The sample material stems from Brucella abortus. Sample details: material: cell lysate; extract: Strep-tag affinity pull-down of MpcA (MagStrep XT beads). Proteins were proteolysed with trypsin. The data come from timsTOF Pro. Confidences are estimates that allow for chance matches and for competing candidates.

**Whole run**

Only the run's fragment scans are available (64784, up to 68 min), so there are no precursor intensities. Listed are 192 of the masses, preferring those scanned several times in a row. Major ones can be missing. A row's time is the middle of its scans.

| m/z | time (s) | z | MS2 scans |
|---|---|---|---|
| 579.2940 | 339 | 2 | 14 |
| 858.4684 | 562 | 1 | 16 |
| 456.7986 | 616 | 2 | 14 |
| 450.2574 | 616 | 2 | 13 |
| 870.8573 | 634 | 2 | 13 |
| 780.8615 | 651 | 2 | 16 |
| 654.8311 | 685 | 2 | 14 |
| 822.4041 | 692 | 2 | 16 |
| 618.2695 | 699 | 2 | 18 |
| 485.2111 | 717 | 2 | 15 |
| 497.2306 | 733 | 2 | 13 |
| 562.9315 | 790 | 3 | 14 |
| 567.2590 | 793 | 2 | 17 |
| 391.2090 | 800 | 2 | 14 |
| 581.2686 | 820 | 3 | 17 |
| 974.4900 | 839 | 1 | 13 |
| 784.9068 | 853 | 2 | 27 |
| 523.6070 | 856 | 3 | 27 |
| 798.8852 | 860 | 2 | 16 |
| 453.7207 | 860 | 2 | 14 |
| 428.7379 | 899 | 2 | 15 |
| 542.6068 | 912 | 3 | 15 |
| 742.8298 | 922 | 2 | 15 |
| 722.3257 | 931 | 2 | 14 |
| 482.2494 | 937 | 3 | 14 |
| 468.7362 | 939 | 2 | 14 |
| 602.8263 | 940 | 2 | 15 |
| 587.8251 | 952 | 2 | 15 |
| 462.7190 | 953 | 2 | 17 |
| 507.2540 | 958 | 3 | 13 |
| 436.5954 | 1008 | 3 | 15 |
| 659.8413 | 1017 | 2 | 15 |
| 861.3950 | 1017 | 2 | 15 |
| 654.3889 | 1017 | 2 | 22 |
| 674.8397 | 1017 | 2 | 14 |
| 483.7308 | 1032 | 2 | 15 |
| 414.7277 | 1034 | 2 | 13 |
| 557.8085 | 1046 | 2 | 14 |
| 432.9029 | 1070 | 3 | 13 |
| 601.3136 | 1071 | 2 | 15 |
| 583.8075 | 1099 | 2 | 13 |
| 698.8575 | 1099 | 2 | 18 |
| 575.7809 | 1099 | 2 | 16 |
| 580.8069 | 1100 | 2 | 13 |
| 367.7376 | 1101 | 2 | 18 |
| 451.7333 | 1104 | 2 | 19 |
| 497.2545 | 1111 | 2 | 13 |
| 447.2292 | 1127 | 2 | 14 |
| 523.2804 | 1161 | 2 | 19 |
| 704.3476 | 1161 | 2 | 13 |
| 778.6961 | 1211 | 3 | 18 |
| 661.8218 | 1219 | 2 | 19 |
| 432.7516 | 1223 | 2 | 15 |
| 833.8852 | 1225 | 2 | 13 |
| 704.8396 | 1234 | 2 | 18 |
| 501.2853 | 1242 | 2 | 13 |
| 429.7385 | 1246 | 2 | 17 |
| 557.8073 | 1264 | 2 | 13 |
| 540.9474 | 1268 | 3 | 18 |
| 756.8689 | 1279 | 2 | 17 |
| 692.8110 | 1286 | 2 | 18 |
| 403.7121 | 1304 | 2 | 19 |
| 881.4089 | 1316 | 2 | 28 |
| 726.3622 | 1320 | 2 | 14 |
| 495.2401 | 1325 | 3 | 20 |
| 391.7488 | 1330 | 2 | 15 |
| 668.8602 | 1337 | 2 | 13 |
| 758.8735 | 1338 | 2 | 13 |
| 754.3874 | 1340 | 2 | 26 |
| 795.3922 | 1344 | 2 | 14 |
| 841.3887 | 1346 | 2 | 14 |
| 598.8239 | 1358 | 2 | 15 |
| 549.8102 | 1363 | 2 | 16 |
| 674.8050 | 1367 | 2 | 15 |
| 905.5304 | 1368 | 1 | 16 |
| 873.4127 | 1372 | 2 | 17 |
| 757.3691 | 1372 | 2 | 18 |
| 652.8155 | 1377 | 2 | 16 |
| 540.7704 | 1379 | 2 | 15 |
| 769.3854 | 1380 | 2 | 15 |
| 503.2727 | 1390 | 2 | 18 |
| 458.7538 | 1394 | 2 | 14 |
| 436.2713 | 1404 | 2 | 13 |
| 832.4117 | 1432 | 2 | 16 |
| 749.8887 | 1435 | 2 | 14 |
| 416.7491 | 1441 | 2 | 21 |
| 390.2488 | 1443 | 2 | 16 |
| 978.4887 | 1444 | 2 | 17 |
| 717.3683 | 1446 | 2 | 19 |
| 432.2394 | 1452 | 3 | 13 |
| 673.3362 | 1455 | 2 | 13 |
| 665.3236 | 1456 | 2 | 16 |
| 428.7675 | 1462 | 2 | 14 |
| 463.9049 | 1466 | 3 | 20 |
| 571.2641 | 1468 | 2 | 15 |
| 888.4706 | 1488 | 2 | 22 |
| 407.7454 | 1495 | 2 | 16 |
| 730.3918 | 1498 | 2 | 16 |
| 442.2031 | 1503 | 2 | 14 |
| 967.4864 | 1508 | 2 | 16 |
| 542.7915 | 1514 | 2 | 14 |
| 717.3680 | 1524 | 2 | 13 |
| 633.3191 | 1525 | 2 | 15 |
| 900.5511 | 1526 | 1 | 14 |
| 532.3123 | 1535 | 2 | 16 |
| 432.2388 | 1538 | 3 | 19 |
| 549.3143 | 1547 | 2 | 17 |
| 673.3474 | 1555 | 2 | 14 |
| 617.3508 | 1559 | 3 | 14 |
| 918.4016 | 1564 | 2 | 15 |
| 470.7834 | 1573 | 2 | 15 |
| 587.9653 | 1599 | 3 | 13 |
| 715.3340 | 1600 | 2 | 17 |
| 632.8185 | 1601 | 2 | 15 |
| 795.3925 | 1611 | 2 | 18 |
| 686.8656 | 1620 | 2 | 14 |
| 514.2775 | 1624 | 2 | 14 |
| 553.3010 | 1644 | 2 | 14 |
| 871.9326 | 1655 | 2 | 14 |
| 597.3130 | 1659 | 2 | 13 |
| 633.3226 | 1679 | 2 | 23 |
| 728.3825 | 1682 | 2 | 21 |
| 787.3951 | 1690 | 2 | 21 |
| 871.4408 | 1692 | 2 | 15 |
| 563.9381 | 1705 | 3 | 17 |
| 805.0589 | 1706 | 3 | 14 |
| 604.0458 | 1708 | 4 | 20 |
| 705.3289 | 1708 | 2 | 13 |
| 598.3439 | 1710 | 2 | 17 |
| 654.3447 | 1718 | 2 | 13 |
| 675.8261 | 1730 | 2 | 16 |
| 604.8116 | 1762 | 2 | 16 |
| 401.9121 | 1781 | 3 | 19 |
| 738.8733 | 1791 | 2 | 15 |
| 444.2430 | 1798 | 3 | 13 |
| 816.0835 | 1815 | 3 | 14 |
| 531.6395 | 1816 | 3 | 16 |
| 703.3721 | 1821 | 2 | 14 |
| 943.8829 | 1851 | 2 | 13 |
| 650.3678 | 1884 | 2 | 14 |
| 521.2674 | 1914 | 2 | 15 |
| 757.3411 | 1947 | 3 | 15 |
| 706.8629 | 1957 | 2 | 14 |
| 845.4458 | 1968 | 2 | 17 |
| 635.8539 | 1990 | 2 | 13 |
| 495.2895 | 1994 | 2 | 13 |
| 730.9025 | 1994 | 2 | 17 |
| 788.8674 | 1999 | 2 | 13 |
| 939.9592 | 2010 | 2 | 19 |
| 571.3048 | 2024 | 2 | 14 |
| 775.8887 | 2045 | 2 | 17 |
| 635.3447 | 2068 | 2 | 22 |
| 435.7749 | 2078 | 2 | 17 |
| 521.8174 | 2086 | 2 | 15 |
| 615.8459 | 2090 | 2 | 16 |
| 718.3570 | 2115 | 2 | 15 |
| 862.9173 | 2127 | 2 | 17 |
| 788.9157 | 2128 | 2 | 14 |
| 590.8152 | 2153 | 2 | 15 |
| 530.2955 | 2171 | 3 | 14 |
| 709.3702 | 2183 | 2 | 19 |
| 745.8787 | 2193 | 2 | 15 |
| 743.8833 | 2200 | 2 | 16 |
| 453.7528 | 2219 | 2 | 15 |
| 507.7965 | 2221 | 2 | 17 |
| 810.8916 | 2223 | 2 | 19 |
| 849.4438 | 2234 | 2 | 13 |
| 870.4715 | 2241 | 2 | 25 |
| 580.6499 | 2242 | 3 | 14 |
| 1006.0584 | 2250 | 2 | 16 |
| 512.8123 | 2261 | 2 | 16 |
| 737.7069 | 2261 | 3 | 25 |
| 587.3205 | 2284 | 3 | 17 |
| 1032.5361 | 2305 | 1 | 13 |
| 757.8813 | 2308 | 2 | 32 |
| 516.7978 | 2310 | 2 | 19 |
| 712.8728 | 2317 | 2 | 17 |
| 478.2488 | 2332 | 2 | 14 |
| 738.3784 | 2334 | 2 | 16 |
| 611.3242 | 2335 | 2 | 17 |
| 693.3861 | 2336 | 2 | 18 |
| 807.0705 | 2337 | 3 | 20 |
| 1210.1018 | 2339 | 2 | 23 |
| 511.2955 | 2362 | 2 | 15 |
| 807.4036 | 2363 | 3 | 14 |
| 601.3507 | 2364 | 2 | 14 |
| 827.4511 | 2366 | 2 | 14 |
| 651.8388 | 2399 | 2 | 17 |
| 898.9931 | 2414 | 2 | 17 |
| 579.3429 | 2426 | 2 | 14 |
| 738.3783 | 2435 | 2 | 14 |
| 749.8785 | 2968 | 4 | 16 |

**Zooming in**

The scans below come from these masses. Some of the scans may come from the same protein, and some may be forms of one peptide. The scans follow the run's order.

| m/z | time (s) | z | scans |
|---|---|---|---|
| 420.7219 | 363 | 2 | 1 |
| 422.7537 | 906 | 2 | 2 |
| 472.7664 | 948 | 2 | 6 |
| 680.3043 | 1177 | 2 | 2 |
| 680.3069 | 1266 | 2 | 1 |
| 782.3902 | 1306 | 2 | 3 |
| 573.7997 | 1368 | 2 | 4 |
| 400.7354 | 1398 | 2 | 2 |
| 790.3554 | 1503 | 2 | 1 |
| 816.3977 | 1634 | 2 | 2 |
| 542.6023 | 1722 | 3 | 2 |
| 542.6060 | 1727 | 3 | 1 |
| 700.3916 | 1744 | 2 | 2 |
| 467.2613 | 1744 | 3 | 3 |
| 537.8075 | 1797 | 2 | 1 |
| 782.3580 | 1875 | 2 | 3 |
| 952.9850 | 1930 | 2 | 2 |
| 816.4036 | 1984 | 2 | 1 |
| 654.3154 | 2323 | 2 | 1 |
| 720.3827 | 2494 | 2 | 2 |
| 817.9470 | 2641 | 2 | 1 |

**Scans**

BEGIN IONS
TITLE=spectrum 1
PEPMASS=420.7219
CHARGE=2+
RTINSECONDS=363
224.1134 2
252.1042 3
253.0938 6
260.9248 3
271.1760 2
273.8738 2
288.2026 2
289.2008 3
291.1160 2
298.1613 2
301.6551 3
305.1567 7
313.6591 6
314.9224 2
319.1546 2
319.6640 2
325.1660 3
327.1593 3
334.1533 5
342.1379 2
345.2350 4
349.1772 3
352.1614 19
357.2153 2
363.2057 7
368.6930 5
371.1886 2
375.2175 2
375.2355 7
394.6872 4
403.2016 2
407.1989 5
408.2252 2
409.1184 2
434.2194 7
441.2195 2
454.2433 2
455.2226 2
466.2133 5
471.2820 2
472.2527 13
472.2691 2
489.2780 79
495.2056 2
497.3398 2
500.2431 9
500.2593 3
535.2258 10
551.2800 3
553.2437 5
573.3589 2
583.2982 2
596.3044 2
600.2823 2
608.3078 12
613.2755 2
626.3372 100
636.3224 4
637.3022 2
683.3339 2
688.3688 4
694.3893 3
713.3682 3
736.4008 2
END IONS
Annotation: 288.2026 is y2, 375.2355 is y3, 489.2780 is y4, 626.3372 is y5, 363.2057 is y6²⁺, 352.1614 is b3, 271.1760 is y2-NH3, 472.2527 is y4-NH3, 305.1567 is y5-NH3²⁺, 334.1533 is b3-H2O, 535.2258 is b5-H2O
Proposed peptides:
- DVHNSIR | 0.99
Protein: Methionyl-tRNA formyltransferase (fmt, Q576T0)

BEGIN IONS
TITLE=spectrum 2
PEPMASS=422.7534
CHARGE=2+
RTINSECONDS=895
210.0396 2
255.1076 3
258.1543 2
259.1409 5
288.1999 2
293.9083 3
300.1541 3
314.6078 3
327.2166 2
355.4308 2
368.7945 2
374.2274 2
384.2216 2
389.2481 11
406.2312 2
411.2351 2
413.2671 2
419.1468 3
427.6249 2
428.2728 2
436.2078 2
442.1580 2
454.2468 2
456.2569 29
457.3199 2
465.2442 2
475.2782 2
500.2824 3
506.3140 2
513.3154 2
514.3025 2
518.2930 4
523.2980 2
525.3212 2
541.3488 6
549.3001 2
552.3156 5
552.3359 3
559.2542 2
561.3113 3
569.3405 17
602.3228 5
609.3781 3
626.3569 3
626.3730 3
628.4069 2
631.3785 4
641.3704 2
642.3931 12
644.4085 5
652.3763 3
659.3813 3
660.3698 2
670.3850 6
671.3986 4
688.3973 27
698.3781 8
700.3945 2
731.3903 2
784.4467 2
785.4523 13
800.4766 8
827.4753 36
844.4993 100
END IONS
Annotation: 389.2481 is y3, 518.2930 is y4, 631.3785 is y5, 688.3973 is y6, 327.2166 is b3, 456.2569 is b4, 569.3405 is b5, 670.3850 is b6, 258.1543 is y2-H2O, 259.1409 is y2-NH3, 500.2824 is y4-H2O, 552.3156 is b5-NH3, 652.3763 is b6-H2O, 541.3488 is a5, 642.3931 is a6, 844.4993 is precursor, 300.1541 is internal-GLE
Proposed peptides:
- RGLELTR | 0.99
Protein: Methionyl-tRNA formyltransferase (fmt, Q576T0)

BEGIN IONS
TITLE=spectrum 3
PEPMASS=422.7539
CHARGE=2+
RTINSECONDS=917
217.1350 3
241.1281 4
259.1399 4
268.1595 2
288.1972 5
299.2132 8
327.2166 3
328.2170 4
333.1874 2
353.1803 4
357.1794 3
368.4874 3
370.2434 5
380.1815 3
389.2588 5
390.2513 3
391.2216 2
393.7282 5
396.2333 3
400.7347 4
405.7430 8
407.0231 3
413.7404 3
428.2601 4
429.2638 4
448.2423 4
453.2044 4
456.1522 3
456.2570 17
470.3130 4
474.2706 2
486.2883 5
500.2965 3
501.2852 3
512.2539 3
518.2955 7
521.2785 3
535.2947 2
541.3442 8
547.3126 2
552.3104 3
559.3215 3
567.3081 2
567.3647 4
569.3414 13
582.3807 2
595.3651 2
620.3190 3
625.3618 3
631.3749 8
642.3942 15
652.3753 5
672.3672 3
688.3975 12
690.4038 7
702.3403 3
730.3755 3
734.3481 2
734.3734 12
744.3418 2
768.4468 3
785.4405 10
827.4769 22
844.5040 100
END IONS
The same precursor as scan 2 and at about the same time. Recurring here: scan 2's b3, b4, b5, y4, y5 and y6.
Annotation: 518.2955 is y4, 631.3749 is y5, 688.3975 is y6, 327.2166 is b3, 456.2570 is b4, 569.3414 is b5, 259.1399 is y2-NH3, 552.3104 is b5-NH3, 652.3753 is b6-H2O, 299.2132 is a3, 428.2601 is a4, 541.3442 is a5, 413.7404 is precursor-H2O²⁺, 844.5040 is precursor
Proposed peptides:
- RGLELTR | 0.99
Protein: Methionyl-tRNA formyltransferase (fmt, Q576T0)

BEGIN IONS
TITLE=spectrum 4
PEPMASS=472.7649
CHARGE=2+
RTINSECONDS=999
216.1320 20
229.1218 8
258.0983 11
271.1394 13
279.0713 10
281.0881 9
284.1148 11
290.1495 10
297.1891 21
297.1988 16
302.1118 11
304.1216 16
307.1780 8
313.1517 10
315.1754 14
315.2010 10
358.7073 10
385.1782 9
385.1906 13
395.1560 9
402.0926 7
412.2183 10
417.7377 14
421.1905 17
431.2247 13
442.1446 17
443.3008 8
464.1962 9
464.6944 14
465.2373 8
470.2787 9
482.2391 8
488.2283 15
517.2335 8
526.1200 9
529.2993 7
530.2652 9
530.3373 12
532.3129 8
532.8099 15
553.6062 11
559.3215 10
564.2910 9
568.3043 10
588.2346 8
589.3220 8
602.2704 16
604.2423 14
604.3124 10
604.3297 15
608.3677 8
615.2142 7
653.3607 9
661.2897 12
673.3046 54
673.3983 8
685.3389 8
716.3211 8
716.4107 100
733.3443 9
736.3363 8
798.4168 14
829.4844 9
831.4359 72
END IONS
Annotation: 315.2010 is y3, 443.3008 is y4, 530.3373 is y5, 716.4107 is y6, 358.7073 is y6²⁺, 831.4359 is y7, 229.1218 is b2, 798.4168 is b7
Proposed peptides:
- IDWSKPAK | 0.99
Protein: Methionyl-tRNA formyltransferase (fmt, Q576T0)

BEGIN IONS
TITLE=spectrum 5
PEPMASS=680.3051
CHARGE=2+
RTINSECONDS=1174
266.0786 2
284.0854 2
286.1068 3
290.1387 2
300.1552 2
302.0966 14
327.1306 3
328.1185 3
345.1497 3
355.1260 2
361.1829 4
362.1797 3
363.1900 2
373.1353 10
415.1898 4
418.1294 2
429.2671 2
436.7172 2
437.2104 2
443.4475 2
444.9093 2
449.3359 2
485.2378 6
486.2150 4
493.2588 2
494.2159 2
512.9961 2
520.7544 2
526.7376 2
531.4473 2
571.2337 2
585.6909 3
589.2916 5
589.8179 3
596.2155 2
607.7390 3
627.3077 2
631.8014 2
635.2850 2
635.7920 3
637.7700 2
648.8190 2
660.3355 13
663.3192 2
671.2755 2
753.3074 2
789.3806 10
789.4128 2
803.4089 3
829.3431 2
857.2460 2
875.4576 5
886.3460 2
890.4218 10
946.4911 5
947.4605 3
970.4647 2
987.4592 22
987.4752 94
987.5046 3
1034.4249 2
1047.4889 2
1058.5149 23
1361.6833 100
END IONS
Annotation: 361.1829 is y3, 589.2916 is y5, 660.3355 is y6, 789.3806 is y7, 890.4218 is y8, 987.4752 is y9, 1058.5149 is y10, 302.0966 is b3, 373.1353 is b4, 571.2337 is b6, 886.3460 is b9, 436.7172 is y8-H2O²⁺, 970.4647 is y9-NH3, 485.2378 is y9-H2O²⁺, 520.7544 is y10-H2O²⁺, 284.0854 is b3-H2O, 355.1260 is b4-H2O, 753.3074 is b8-H2O, 300.1552 is internal-ADI
Proposed peptides:
- DGEAPTEADIADR | 0.99
Protein: HutG, formiminoglutamase (hutG, Q579E9)

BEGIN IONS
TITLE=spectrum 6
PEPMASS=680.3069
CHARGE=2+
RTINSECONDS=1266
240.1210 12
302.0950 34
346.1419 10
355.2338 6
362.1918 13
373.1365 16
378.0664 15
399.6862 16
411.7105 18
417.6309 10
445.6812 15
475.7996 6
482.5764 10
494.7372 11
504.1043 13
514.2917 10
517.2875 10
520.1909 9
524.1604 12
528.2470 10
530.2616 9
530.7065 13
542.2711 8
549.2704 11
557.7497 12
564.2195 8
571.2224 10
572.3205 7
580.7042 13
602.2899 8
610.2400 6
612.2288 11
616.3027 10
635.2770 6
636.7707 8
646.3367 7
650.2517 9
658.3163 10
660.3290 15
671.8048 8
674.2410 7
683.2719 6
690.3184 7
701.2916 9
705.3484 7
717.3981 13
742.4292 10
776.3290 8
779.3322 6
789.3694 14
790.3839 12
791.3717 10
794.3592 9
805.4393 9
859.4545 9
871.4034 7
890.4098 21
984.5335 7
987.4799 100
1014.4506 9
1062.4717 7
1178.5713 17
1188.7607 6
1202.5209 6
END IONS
Same precursor as scan 5, but 2 min later. Recurring here: scan 5's b3, b4, y6, y7, y8 and y9.
Annotation: 660.3290 is y6, 789.3694 is y7, 890.4098 is y8, 987.4799 is y9, 302.0950 is b3, 373.1365 is b4, 671.8048 is precursor-NH3²⁺
Proposed peptides:
- DGEAPTEADIADR | 0.90
Protein: HutG, formiminoglutamase (hutG, Q579E9)

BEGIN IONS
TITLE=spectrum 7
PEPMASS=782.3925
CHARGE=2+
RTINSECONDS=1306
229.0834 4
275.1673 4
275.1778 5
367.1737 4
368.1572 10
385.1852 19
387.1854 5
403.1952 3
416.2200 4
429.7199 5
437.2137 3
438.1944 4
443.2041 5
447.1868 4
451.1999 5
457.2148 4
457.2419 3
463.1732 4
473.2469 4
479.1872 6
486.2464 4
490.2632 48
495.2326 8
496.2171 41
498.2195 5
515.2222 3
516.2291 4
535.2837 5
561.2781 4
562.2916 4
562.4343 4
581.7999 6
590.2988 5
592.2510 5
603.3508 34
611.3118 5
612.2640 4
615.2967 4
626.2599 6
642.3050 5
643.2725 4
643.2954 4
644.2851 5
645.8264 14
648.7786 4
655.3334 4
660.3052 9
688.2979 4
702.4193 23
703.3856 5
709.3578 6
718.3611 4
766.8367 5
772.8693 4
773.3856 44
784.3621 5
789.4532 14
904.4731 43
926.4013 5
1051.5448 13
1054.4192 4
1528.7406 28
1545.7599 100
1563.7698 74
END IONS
Annotation: none
Proposed peptides: unidentified

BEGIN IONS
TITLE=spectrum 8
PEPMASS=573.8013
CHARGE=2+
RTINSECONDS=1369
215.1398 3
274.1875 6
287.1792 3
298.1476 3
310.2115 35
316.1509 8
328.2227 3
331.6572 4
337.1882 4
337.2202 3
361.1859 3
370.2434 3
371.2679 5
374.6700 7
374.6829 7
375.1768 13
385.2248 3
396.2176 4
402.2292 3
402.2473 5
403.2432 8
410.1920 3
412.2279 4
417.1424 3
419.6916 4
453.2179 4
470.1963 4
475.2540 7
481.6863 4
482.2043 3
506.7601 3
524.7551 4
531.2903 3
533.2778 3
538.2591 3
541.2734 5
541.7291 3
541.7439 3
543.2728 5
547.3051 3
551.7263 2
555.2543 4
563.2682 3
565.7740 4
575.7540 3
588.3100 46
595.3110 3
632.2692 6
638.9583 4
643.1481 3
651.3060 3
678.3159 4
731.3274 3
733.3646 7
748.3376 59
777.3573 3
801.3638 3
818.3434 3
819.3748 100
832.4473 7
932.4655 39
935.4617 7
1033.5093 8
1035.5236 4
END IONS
Annotation: 274.1875 is y2, 402.2473 is y4, 531.2903 is y5, 588.3100 is y6, 748.3376 is y7, 374.6700 is y7²⁺, 819.3748 is y8, 410.1920 is y8²⁺, 932.4655 is y9, 1033.5093 is y10, 215.1398 is b2, 328.2227 is b3, 385.2248 is y4-NH3, 731.3274 is y7-NH3, 801.3638 is y8-H2O, 310.2115 is b3-H2O, 541.2734 is b5-H2O
Proposed peptides:
- LTIAC[Carbamidomethyl]GEGAVR | 0.99
Protein: Methionyl-tRNA formyltransferase (fmt, Q576T0)

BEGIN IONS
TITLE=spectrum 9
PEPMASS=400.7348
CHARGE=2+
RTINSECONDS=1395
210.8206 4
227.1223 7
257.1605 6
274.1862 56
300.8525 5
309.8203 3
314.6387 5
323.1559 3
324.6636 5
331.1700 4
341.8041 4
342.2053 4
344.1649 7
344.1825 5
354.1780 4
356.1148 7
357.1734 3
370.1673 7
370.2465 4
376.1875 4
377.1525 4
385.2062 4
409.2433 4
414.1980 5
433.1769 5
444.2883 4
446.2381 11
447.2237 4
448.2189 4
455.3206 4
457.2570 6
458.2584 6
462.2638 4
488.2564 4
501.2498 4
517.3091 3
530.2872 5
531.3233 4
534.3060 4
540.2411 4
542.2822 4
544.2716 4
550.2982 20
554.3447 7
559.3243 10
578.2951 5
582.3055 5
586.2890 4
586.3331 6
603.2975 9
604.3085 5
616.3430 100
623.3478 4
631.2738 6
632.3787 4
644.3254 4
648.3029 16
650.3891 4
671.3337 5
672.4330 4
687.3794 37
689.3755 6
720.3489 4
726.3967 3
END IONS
Annotation: 274.1862 is y2, 446.2381 is y4, 559.3243 is y5, 616.3430 is y6, 687.3794 is y7, 257.1605 is y2-NH3, 385.2062 is internal-LGDV
Proposed peptides:
- LAGLGDVR | 0.99
Protein: Glycerol-3-phosphate acyltransferase (plsY, Q578A0)

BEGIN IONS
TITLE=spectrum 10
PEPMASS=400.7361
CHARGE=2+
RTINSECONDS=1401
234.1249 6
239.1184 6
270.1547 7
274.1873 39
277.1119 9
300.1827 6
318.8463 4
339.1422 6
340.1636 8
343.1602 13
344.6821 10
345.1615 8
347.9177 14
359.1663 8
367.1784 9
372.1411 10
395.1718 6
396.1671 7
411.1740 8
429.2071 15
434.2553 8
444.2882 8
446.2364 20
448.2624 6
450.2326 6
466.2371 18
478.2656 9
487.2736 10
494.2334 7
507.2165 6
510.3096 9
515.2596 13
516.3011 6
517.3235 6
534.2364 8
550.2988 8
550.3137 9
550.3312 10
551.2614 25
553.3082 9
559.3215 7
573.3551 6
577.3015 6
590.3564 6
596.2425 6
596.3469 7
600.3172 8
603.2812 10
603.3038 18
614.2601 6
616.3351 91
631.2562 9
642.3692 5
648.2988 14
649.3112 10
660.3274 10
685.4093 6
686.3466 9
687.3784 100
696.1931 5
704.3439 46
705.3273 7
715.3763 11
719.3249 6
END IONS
The same precursor as scan 9 and at about the same time. The peaks in common include scan 9's y2, y4, y5, y6 and y7.
Annotation: 274.1873 is y2, 446.2364 is y4, 559.3215 is y5, 616.3351 is y6, 687.3784 is y7, 429.2071 is y4-NH3, 343.1602 is internal-GLGD
Proposed peptides:
- LAGLGDVR | 0.99
Protein: Glycerol-3-phosphate acyltransferase (plsY, Q578A0)

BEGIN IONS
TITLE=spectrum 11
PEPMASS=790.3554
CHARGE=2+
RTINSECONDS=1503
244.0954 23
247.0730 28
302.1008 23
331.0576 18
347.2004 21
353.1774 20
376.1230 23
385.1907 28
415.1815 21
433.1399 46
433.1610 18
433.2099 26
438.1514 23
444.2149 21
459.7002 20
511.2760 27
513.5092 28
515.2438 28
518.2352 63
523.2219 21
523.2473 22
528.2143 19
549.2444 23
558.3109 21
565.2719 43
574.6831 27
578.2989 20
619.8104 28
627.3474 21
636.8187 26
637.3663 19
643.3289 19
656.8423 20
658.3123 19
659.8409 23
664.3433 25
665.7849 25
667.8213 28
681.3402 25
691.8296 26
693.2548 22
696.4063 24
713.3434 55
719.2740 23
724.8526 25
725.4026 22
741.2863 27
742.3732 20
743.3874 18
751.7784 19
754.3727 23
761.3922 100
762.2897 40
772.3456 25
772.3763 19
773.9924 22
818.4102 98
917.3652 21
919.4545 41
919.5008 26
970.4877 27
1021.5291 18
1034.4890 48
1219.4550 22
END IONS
Annotation: 565.2719 is y5, 664.3433 is y6, 761.3922 is y7, 818.4102 is y8, 919.4545 is y9, 1034.4890 is y10, 247.0730 is b2, 376.1230 is b3, 433.1399 is b4, 762.2897 is b7, 743.3874 is y7-H2O, 970.4877 is y10-CH4SO, 658.3123 is y13-H2O²⁺, 528.2143 is b5-H2O, 302.1008 is internal-DEG, 415.1815 is internal-DEGL
Proposed peptides:
- MDEGLDTGPVAM[Oxidation]AEK | 0.99
Protein: Methionyl-tRNA formyltransferase (fmt, Q576T0)

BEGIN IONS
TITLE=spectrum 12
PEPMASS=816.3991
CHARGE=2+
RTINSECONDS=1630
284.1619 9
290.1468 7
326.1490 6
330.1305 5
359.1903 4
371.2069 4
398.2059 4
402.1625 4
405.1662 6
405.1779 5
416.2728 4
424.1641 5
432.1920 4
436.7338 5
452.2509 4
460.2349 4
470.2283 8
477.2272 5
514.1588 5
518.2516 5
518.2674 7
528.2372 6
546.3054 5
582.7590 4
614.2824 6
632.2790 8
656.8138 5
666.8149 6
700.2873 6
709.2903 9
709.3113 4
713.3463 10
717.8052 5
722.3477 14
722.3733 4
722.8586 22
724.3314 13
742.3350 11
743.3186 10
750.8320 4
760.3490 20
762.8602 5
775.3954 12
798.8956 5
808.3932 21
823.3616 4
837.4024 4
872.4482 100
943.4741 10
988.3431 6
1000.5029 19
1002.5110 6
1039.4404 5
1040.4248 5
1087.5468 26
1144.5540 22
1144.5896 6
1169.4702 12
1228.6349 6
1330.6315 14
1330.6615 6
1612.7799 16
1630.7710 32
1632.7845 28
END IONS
Annotation: 290.1468 is y2, 405.1779 is y3, 518.2516 is y4, 775.3954 is y7, 872.4482 is y8, 436.7338 is y8²⁺, 943.4741 is y9, 1000.5029 is y10, 1087.5468 is y11, 1144.5540 is y12, 1330.6315 is y14, 722.3477 is y15²⁺, 359.1903 is b4, 632.2790 is b7, 760.3490 is b9, 656.8138 is y14-H2O²⁺, 713.3463 is y15-H2O²⁺, 284.1619 is b3-H2O, 470.2283 is b5-H2O, 614.2824 is b7-H2O, 742.3350 is b9-H2O
Proposed peptides:
- STLGEGSGAPGTVLDDR | 0.99
Protein: Methionyl-tRNA formyltransferase (fmt, Q576T0)

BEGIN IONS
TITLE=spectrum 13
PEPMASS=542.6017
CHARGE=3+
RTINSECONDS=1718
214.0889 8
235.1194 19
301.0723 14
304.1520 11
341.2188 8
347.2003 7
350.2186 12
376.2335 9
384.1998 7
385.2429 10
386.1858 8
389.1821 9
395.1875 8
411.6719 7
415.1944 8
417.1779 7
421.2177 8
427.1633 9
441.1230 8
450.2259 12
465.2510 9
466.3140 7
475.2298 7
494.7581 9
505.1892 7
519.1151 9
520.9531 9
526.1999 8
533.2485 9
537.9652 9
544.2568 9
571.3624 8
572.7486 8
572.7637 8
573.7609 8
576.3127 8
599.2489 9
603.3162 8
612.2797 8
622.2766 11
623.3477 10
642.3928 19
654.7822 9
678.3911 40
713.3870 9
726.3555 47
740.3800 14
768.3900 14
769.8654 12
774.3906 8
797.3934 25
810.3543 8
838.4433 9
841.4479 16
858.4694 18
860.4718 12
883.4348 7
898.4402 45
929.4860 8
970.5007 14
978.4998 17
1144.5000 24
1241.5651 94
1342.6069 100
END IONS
Annotation: 726.3555 is y6, 797.3934 is y7, 898.4402 is y8, 1144.5000 is y10, 572.7637 is y10²⁺, 1241.5651 is y11, 1342.6069 is y12, 385.2429 is b4, 612.2797 is y11-H2O²⁺
Proposed peptides:
- VAITPDMTAGELHDR | 0.90
Protein: Methionyl-tRNA formyltransferase (fmt, Q576T0)

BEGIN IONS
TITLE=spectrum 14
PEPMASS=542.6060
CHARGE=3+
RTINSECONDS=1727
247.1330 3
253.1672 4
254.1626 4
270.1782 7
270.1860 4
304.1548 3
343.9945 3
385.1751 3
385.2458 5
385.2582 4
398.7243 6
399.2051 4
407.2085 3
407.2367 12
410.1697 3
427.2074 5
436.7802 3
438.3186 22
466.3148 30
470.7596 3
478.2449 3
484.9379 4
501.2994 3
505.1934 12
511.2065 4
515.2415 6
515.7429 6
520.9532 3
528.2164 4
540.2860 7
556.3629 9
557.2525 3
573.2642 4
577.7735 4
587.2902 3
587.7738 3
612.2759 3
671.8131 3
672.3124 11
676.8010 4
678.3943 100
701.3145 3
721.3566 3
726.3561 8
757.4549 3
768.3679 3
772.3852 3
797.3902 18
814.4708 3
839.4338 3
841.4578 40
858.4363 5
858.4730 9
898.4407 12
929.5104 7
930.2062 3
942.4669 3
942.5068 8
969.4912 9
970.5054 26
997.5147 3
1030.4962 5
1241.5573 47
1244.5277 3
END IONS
The same precursor as scan 13 and at about the same time. Shared peaks include that scan's b4, y6, y7, y8 and y11.
Annotation: 427.2074 is y3, 540.2860 is y4, 726.3561 is y6, 797.3902 is y7, 399.2051 is y7²⁺, 898.4407 is y8, 515.2415 is y9²⁺, 1241.5573 is y11, 671.8131 is y12²⁺, 385.2458 is b4, 612.2759 is y11-H2O²⁺, 515.7429 is y9²⁺ 13C
Proposed peptides:
- VAITPDMTAGELHDR | 0.99
Protein: Methionyl-tRNA formyltransferase (fmt, Q576T0)

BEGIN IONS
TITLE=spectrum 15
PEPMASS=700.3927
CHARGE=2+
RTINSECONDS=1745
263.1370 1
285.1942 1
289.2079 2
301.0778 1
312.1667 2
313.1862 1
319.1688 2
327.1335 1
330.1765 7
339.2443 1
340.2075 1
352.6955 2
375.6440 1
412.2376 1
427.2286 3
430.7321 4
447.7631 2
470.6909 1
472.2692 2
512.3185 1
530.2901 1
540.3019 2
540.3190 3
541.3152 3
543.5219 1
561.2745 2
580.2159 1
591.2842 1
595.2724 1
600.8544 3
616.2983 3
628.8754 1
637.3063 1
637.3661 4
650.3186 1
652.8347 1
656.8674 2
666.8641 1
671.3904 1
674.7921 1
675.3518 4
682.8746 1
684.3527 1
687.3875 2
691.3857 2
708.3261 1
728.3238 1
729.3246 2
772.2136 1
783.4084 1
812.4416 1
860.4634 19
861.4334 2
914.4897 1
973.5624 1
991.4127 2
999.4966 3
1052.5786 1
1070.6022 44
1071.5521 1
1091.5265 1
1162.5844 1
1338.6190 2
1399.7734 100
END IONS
Annotation: 860.4634 is y7, 430.7321 is y7²⁺, 973.5624 is y8, 1070.6022 is y9, 656.8674 is y12²⁺, 330.1765 is b4, 427.2286 is b5, 540.3190 is b6, 637.3661 is b7, 675.3518 is y5-NH3, 1052.5786 is y9-H2O, 312.1667 is b4-H2O, 512.3185 is a6, 691.3857 is precursor-H2O²⁺, 1399.7734 is precursor
Proposed peptides:
- SGGKPLPAQEFLR | 0.90
Protein: Methionyl-tRNA formyltransferase (fmt, Q576T0)

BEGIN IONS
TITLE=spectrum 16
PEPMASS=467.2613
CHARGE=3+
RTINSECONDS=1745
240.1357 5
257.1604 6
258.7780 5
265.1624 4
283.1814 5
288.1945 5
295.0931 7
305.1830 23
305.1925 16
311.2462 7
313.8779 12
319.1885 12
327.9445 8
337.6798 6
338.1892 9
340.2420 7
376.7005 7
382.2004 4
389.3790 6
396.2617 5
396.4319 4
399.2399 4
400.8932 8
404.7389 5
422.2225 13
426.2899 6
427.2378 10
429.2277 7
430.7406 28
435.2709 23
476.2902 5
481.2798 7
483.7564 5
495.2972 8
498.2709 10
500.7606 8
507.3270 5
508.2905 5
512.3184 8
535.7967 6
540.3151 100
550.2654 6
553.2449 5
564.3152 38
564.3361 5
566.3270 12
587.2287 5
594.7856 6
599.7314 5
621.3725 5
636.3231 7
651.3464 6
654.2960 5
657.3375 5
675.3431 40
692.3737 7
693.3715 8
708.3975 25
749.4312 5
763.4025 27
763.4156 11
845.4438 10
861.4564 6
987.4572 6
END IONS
Same neutral mass as scan 15, in a different charge state and at about the same time. Recurring here: scan 15's b5, b6 and y7²⁺.
Annotation: 435.2709 is y3, 564.3152 is y4, 692.3737 is y5, 763.4156 is y6, 430.7406 is y7²⁺, 535.7967 is y9²⁺, 427.2378 is b5, 540.3151 is b6, 319.1885 is b7²⁺, 708.3975 is b8, 675.3431 is y5-NH3, 337.6798 is y5-H2O²⁺, 422.2225 is y7-NH3²⁺, 512.3184 is a6, 396.2617 is internal-GKPL
Proposed peptides:
- SGGKPLPAQEFLR | 0.99
Protein: Methionyl-tRNA formyltransferase (fmt, Q576T0)

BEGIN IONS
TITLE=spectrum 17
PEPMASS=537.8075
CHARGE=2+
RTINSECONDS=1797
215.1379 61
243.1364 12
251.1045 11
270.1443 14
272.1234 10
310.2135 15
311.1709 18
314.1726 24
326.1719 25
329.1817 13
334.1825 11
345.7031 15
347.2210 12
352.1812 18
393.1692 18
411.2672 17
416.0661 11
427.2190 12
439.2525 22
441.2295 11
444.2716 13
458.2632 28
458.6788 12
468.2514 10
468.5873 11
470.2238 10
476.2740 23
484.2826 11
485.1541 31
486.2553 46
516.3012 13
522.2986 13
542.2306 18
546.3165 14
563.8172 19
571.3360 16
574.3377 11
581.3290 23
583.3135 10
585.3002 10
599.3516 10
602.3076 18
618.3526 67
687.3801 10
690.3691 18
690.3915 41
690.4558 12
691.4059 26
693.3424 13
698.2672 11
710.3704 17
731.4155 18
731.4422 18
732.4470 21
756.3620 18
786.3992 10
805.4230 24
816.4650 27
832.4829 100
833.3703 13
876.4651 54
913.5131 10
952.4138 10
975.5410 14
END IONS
Annotation: 476.2740 is y4, 618.3526 is y6, 731.4422 is y7, 832.4829 is y8, 243.1364 is b2, 599.3516 is b6, 458.2632 is y4-H2O, 326.1719 is b3-H2O, 439.2525 is b4-H2O, 581.3290 is b6-H2O, 710.3704 is b7-H2O, 215.1379 is a2, 314.1726 is internal-AEL
Proposed peptides:
- LETIAAELKS | 0.90
Protein: HutG, formiminoglutamase (hutG, Q579E9)

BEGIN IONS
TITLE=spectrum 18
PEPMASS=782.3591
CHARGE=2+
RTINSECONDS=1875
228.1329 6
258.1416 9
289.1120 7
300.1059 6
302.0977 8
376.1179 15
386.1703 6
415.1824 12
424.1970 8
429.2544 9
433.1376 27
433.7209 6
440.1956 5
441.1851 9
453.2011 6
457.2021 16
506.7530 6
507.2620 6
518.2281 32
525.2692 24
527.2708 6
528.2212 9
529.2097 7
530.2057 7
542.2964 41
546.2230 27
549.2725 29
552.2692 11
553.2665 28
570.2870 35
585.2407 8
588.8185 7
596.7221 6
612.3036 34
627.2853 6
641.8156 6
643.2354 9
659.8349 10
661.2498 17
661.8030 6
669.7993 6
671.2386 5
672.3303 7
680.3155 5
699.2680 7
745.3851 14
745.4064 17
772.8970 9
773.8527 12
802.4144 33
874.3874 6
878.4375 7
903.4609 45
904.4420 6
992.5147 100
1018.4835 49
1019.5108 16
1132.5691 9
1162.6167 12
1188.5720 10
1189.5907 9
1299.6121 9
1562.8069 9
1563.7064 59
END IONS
Against scan 11, the neutral mass is about 15.99 Da lighter. Recurring here: scan 11's b3 and b4. Moved by the same mass: scan 11's y5 to 549.2725, y7 to 745.3851, y8 to 802.4144, y9 to 903.4609, y10 to 1018.4835.
Annotation: 549.2725 is y5, 745.3851 is y7, 802.4144 is y8, 903.4609 is y9, 1018.4835 is y10, 376.1179 is b3, 433.1376 is b4, 546.2230 is b5, 661.2498 is b6, 258.1416 is y2-H2O, 1299.6121 is y13-H2O, 643.2354 is b6-H2O, 518.2281 is a5, 773.8527 is precursor-NH3²⁺, 1563.7064 is precursor, 302.0977 is internal-DEG, 415.1824 is internal-DEGL
Proposed peptides:
- MDEGLDTGPVAMAEK | 0.99
Protein: Methionyl-tRNA formyltransferase (fmt, Q576T0)

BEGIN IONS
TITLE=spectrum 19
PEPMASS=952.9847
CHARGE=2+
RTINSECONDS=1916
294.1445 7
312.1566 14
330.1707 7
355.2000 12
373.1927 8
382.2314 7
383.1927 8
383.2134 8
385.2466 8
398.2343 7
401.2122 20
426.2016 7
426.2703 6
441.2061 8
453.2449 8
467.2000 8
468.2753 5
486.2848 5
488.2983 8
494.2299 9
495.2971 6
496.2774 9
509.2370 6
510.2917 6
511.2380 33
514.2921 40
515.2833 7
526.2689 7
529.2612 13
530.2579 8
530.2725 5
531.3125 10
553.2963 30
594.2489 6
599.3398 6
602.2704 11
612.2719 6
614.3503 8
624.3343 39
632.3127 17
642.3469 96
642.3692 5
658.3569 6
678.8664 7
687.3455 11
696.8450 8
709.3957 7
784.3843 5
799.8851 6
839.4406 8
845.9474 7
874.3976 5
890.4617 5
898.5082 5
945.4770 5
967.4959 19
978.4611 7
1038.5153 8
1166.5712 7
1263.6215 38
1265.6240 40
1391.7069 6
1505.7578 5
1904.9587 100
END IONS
Annotation: 553.2963 is y5, 709.3957 is y7, 1038.5153 is y10, 1166.5712 is y11, 1263.6215 is y12, 632.3127 is y12²⁺, 1391.7069 is y13, 330.1707 is b3, 514.2921 is b5, 642.3469 is b6, 511.2380 is y10-NH3²⁺, 687.3455 is y13-H2O²⁺, 312.1566 is b3-H2O, 383.1927 is b4-H2O, 496.2774 is b5-H2O, 624.3343 is b6-H2O, 614.3503 is a6, 1904.9587 is precursor, 385.2466 is internal-SLAL, 426.2016 is internal-PQAE, 426.2703 is internal-LALQ
Proposed peptides:
- ESLALQPQAEEGVTYAAK | 0.90
Protein: Methionyl-tRNA formyltransferase (fmt, Q576T0)

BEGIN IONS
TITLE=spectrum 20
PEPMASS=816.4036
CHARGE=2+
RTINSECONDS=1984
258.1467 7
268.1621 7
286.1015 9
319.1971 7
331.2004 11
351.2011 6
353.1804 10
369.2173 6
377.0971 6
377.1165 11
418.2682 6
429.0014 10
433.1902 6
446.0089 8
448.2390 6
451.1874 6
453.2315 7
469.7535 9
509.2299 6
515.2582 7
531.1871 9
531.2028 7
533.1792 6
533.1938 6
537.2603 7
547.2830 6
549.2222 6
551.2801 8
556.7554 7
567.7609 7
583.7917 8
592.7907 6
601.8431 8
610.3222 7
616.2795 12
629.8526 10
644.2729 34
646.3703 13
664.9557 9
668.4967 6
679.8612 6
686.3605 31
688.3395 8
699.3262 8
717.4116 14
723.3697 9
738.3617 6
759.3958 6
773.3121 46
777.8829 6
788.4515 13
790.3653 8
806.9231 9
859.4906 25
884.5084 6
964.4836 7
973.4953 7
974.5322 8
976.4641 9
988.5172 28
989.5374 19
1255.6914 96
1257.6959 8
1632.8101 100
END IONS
Annotation: 319.1971 is y3, 418.2682 is y4, 646.3703 is y6, 717.4116 is y7, 788.4515 is y8, 859.4906 is y9, 988.5172 is y10, 1255.6914 is y13, 377.1165 is b3, 531.1871 is b5, 644.2729 is b6, 773.3121 is b7, 616.2795 is a6
Proposed peptides:
- TC[Carbamidomethyl]DPGIEAAAVEVTAK | 0.99
Protein: HutG, formiminoglutamase (hutG, Q579E9)

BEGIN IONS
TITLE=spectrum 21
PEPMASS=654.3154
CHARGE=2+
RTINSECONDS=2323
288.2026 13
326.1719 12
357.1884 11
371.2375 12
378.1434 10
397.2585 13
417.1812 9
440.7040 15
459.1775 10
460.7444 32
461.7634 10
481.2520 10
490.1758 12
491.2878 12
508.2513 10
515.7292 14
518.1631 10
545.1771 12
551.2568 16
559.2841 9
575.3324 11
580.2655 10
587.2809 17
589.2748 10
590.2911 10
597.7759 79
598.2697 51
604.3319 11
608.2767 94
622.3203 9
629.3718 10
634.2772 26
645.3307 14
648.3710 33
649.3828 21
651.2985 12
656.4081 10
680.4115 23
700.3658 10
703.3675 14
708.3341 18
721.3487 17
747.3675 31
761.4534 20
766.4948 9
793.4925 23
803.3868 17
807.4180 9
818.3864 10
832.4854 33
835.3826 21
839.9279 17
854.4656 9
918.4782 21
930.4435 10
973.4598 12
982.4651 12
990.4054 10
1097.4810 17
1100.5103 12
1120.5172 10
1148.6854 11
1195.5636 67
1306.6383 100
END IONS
Annotation: 551.2568 is y5, 608.2767 is y6, 721.3487 is y7, 835.3826 is y8, 982.4651 is y9, 1097.4810 is y10, 597.7759 is y11²⁺, 326.1719 is b3, 587.2809 is b5, 700.3658 is b6, 973.4598 is b9, 818.3864 is y8-NH3, 589.2748 is y11-NH3²⁺, 559.2841 is a5
Proposed peptides:
- LPDFNIGTDMGK | 0.99
Protein: HutG, formiminoglutamase (hutG, Q579E9)

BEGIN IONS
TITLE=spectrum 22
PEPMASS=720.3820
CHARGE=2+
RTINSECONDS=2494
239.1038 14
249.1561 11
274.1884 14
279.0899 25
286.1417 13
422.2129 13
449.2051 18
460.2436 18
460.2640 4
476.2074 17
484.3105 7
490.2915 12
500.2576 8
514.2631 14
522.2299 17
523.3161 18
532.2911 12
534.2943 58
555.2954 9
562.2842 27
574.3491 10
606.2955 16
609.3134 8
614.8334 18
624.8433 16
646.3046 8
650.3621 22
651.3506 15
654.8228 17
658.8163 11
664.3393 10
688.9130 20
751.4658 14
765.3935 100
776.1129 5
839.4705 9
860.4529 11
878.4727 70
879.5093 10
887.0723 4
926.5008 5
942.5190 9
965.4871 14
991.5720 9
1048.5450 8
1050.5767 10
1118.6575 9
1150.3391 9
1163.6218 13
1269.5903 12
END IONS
Annotation: 274.1884 is y2, 650.3621 is y6, 765.3935 is y7, 878.4727 is y8, 991.5720 is y9, 1163.6218 is y11, 449.2051 is b4, 562.2842 is b5, 860.4529 is y8-H2O, 654.8228 is y12-H2O²⁺, 249.1561 is a2, 534.2943 is a5, 286.1417 is internal-DGL
Proposed peptides:
- LYDGLIDGATFVR | 0.99
Protein: HutG, formiminoglutamase (hutG, Q579E9)

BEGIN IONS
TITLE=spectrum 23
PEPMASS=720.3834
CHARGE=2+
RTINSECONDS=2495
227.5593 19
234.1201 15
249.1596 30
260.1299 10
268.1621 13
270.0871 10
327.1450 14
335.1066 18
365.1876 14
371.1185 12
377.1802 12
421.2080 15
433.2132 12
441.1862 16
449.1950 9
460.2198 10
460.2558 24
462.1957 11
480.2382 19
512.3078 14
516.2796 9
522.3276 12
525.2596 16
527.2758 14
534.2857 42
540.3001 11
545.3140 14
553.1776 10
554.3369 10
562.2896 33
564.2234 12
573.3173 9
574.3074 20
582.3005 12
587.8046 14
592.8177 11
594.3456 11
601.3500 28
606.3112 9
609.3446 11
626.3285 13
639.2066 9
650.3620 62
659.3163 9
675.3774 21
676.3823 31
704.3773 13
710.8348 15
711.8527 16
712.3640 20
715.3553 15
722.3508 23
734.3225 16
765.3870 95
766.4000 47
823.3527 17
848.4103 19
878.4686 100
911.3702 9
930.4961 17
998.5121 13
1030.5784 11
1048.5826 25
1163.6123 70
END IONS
Same precursor as scan 22 and at about the same time. Shared peaks include that scan's b4, b5, y6, y7, y8 and y11.
Annotation: 650.3620 is y6, 765.3870 is y7, 878.4686 is y8, 1048.5826 is y10, 1163.6123 is y11, 582.3005 is y11²⁺, 449.1950 is b4, 562.2896 is b5, 675.3774 is b6, 1030.5784 is y10-H2O, 516.2796 is y10-NH3²⁺, 249.1596 is a2, 421.2080 is a4, 711.8527 is precursor-NH3²⁺, 377.1802 is internal-GATF
Proposed peptides:
- LYDGLIDGATFVR | 0.99
Protein: HutG, formiminoglutamase (hutG, Q579E9)

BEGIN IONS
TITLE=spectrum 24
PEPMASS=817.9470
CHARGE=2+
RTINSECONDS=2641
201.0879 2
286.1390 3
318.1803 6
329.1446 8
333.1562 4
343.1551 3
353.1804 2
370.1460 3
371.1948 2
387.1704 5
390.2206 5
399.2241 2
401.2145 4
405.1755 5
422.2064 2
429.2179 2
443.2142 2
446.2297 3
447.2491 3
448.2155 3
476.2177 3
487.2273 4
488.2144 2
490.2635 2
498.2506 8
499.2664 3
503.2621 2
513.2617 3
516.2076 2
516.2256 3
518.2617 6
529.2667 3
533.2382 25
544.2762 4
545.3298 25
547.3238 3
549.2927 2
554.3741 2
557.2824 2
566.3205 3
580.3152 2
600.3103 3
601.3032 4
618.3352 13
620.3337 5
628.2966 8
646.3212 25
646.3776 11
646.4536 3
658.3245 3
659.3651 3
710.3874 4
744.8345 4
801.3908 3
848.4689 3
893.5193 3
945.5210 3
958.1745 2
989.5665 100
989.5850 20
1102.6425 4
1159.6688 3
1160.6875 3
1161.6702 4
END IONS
Annotation: 545.3298 is y5, 646.3776 is y6, 989.5665 is y9, 1102.6425 is y10, 1159.6688 is y11, 201.0879 is b2, 329.1446 is b3, 476.2177 is b4, 533.2382 is b5, 646.3212 is b6, 516.2076 is b5-NH3, 628.2966 is b6-H2O, 286.1390 is internal-PTS, 318.1803 is internal-FGI, 333.1562 is internal-QFG, 399.2241 is internal-PTSL, 405.1755 is internal-EQF
Proposed peptides:
- AEQFGIPVFTPTSLK | 0.99
Protein: Methionyl-tRNA formyltransferase (fmt, Q576T0)

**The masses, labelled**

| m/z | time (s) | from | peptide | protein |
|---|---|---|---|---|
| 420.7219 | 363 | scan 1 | DVHNSIR | fmt |
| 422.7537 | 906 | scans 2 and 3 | RGLELTR | fmt |
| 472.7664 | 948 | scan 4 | IDWSKPAK | fmt |
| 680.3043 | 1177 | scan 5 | DGEAPTEADIADR | hutG |
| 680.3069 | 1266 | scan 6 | DGEAPTEADIADR | hutG |
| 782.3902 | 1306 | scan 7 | unassigned | - |
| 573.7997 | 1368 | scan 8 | LTIAC[Carbamidomethyl]GEGAVR | fmt |
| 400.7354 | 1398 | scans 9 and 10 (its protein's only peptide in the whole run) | LAGLGDVR | plsY (rests on one peptide) |
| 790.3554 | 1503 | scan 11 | MDEGLDTGPVAM[Oxidation]AEK | fmt |
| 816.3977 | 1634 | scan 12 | STLGEGSGAPGTVLDDR | fmt |
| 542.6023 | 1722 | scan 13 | VAITPDMTAGELHDR | fmt |
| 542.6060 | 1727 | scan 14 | VAITPDMTAGELHDR | fmt |
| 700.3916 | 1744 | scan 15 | SGGKPLPAQEFLR | fmt |
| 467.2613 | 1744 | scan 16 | SGGKPLPAQEFLR | fmt |
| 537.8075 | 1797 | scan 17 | LETIAAELKS | hutG |
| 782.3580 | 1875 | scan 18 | MDEGLDTGPVAMAEK | fmt |
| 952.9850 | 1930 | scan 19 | ESLALQPQAEEGVTYAAK | fmt |
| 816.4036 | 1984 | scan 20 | TC[Carbamidomethyl]DPGIEAAAVEVTAK | hutG |
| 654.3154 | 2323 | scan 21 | LPDFNIGTDMGK | hutG |
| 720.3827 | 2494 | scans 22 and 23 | LYDGLIDGATFVR | hutG |
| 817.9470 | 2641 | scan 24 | AEQFGIPVFTPTSLK | fmt |

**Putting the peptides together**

- Scans 1, 2, 3, 4, 8, 11, 12, 13, 14, 15, 16, 18, 19 and 24: 10 peptides of Methionyl-tRNA formyltransferase (fmt, Q576T0). These scans cover residues 40-46, 53-67, 139-168, 187-204, 212-226, 252-279 and 286-298 of its 306 residues.
- Scans 5, 6, 17, 20, 21, 22 and 23: 5 peptides of HutG, formiminoglutamase (hutG, Q579E9). These scans cover residues 49-61, 103-115, 161-188 and 257-266 of its 266 residues.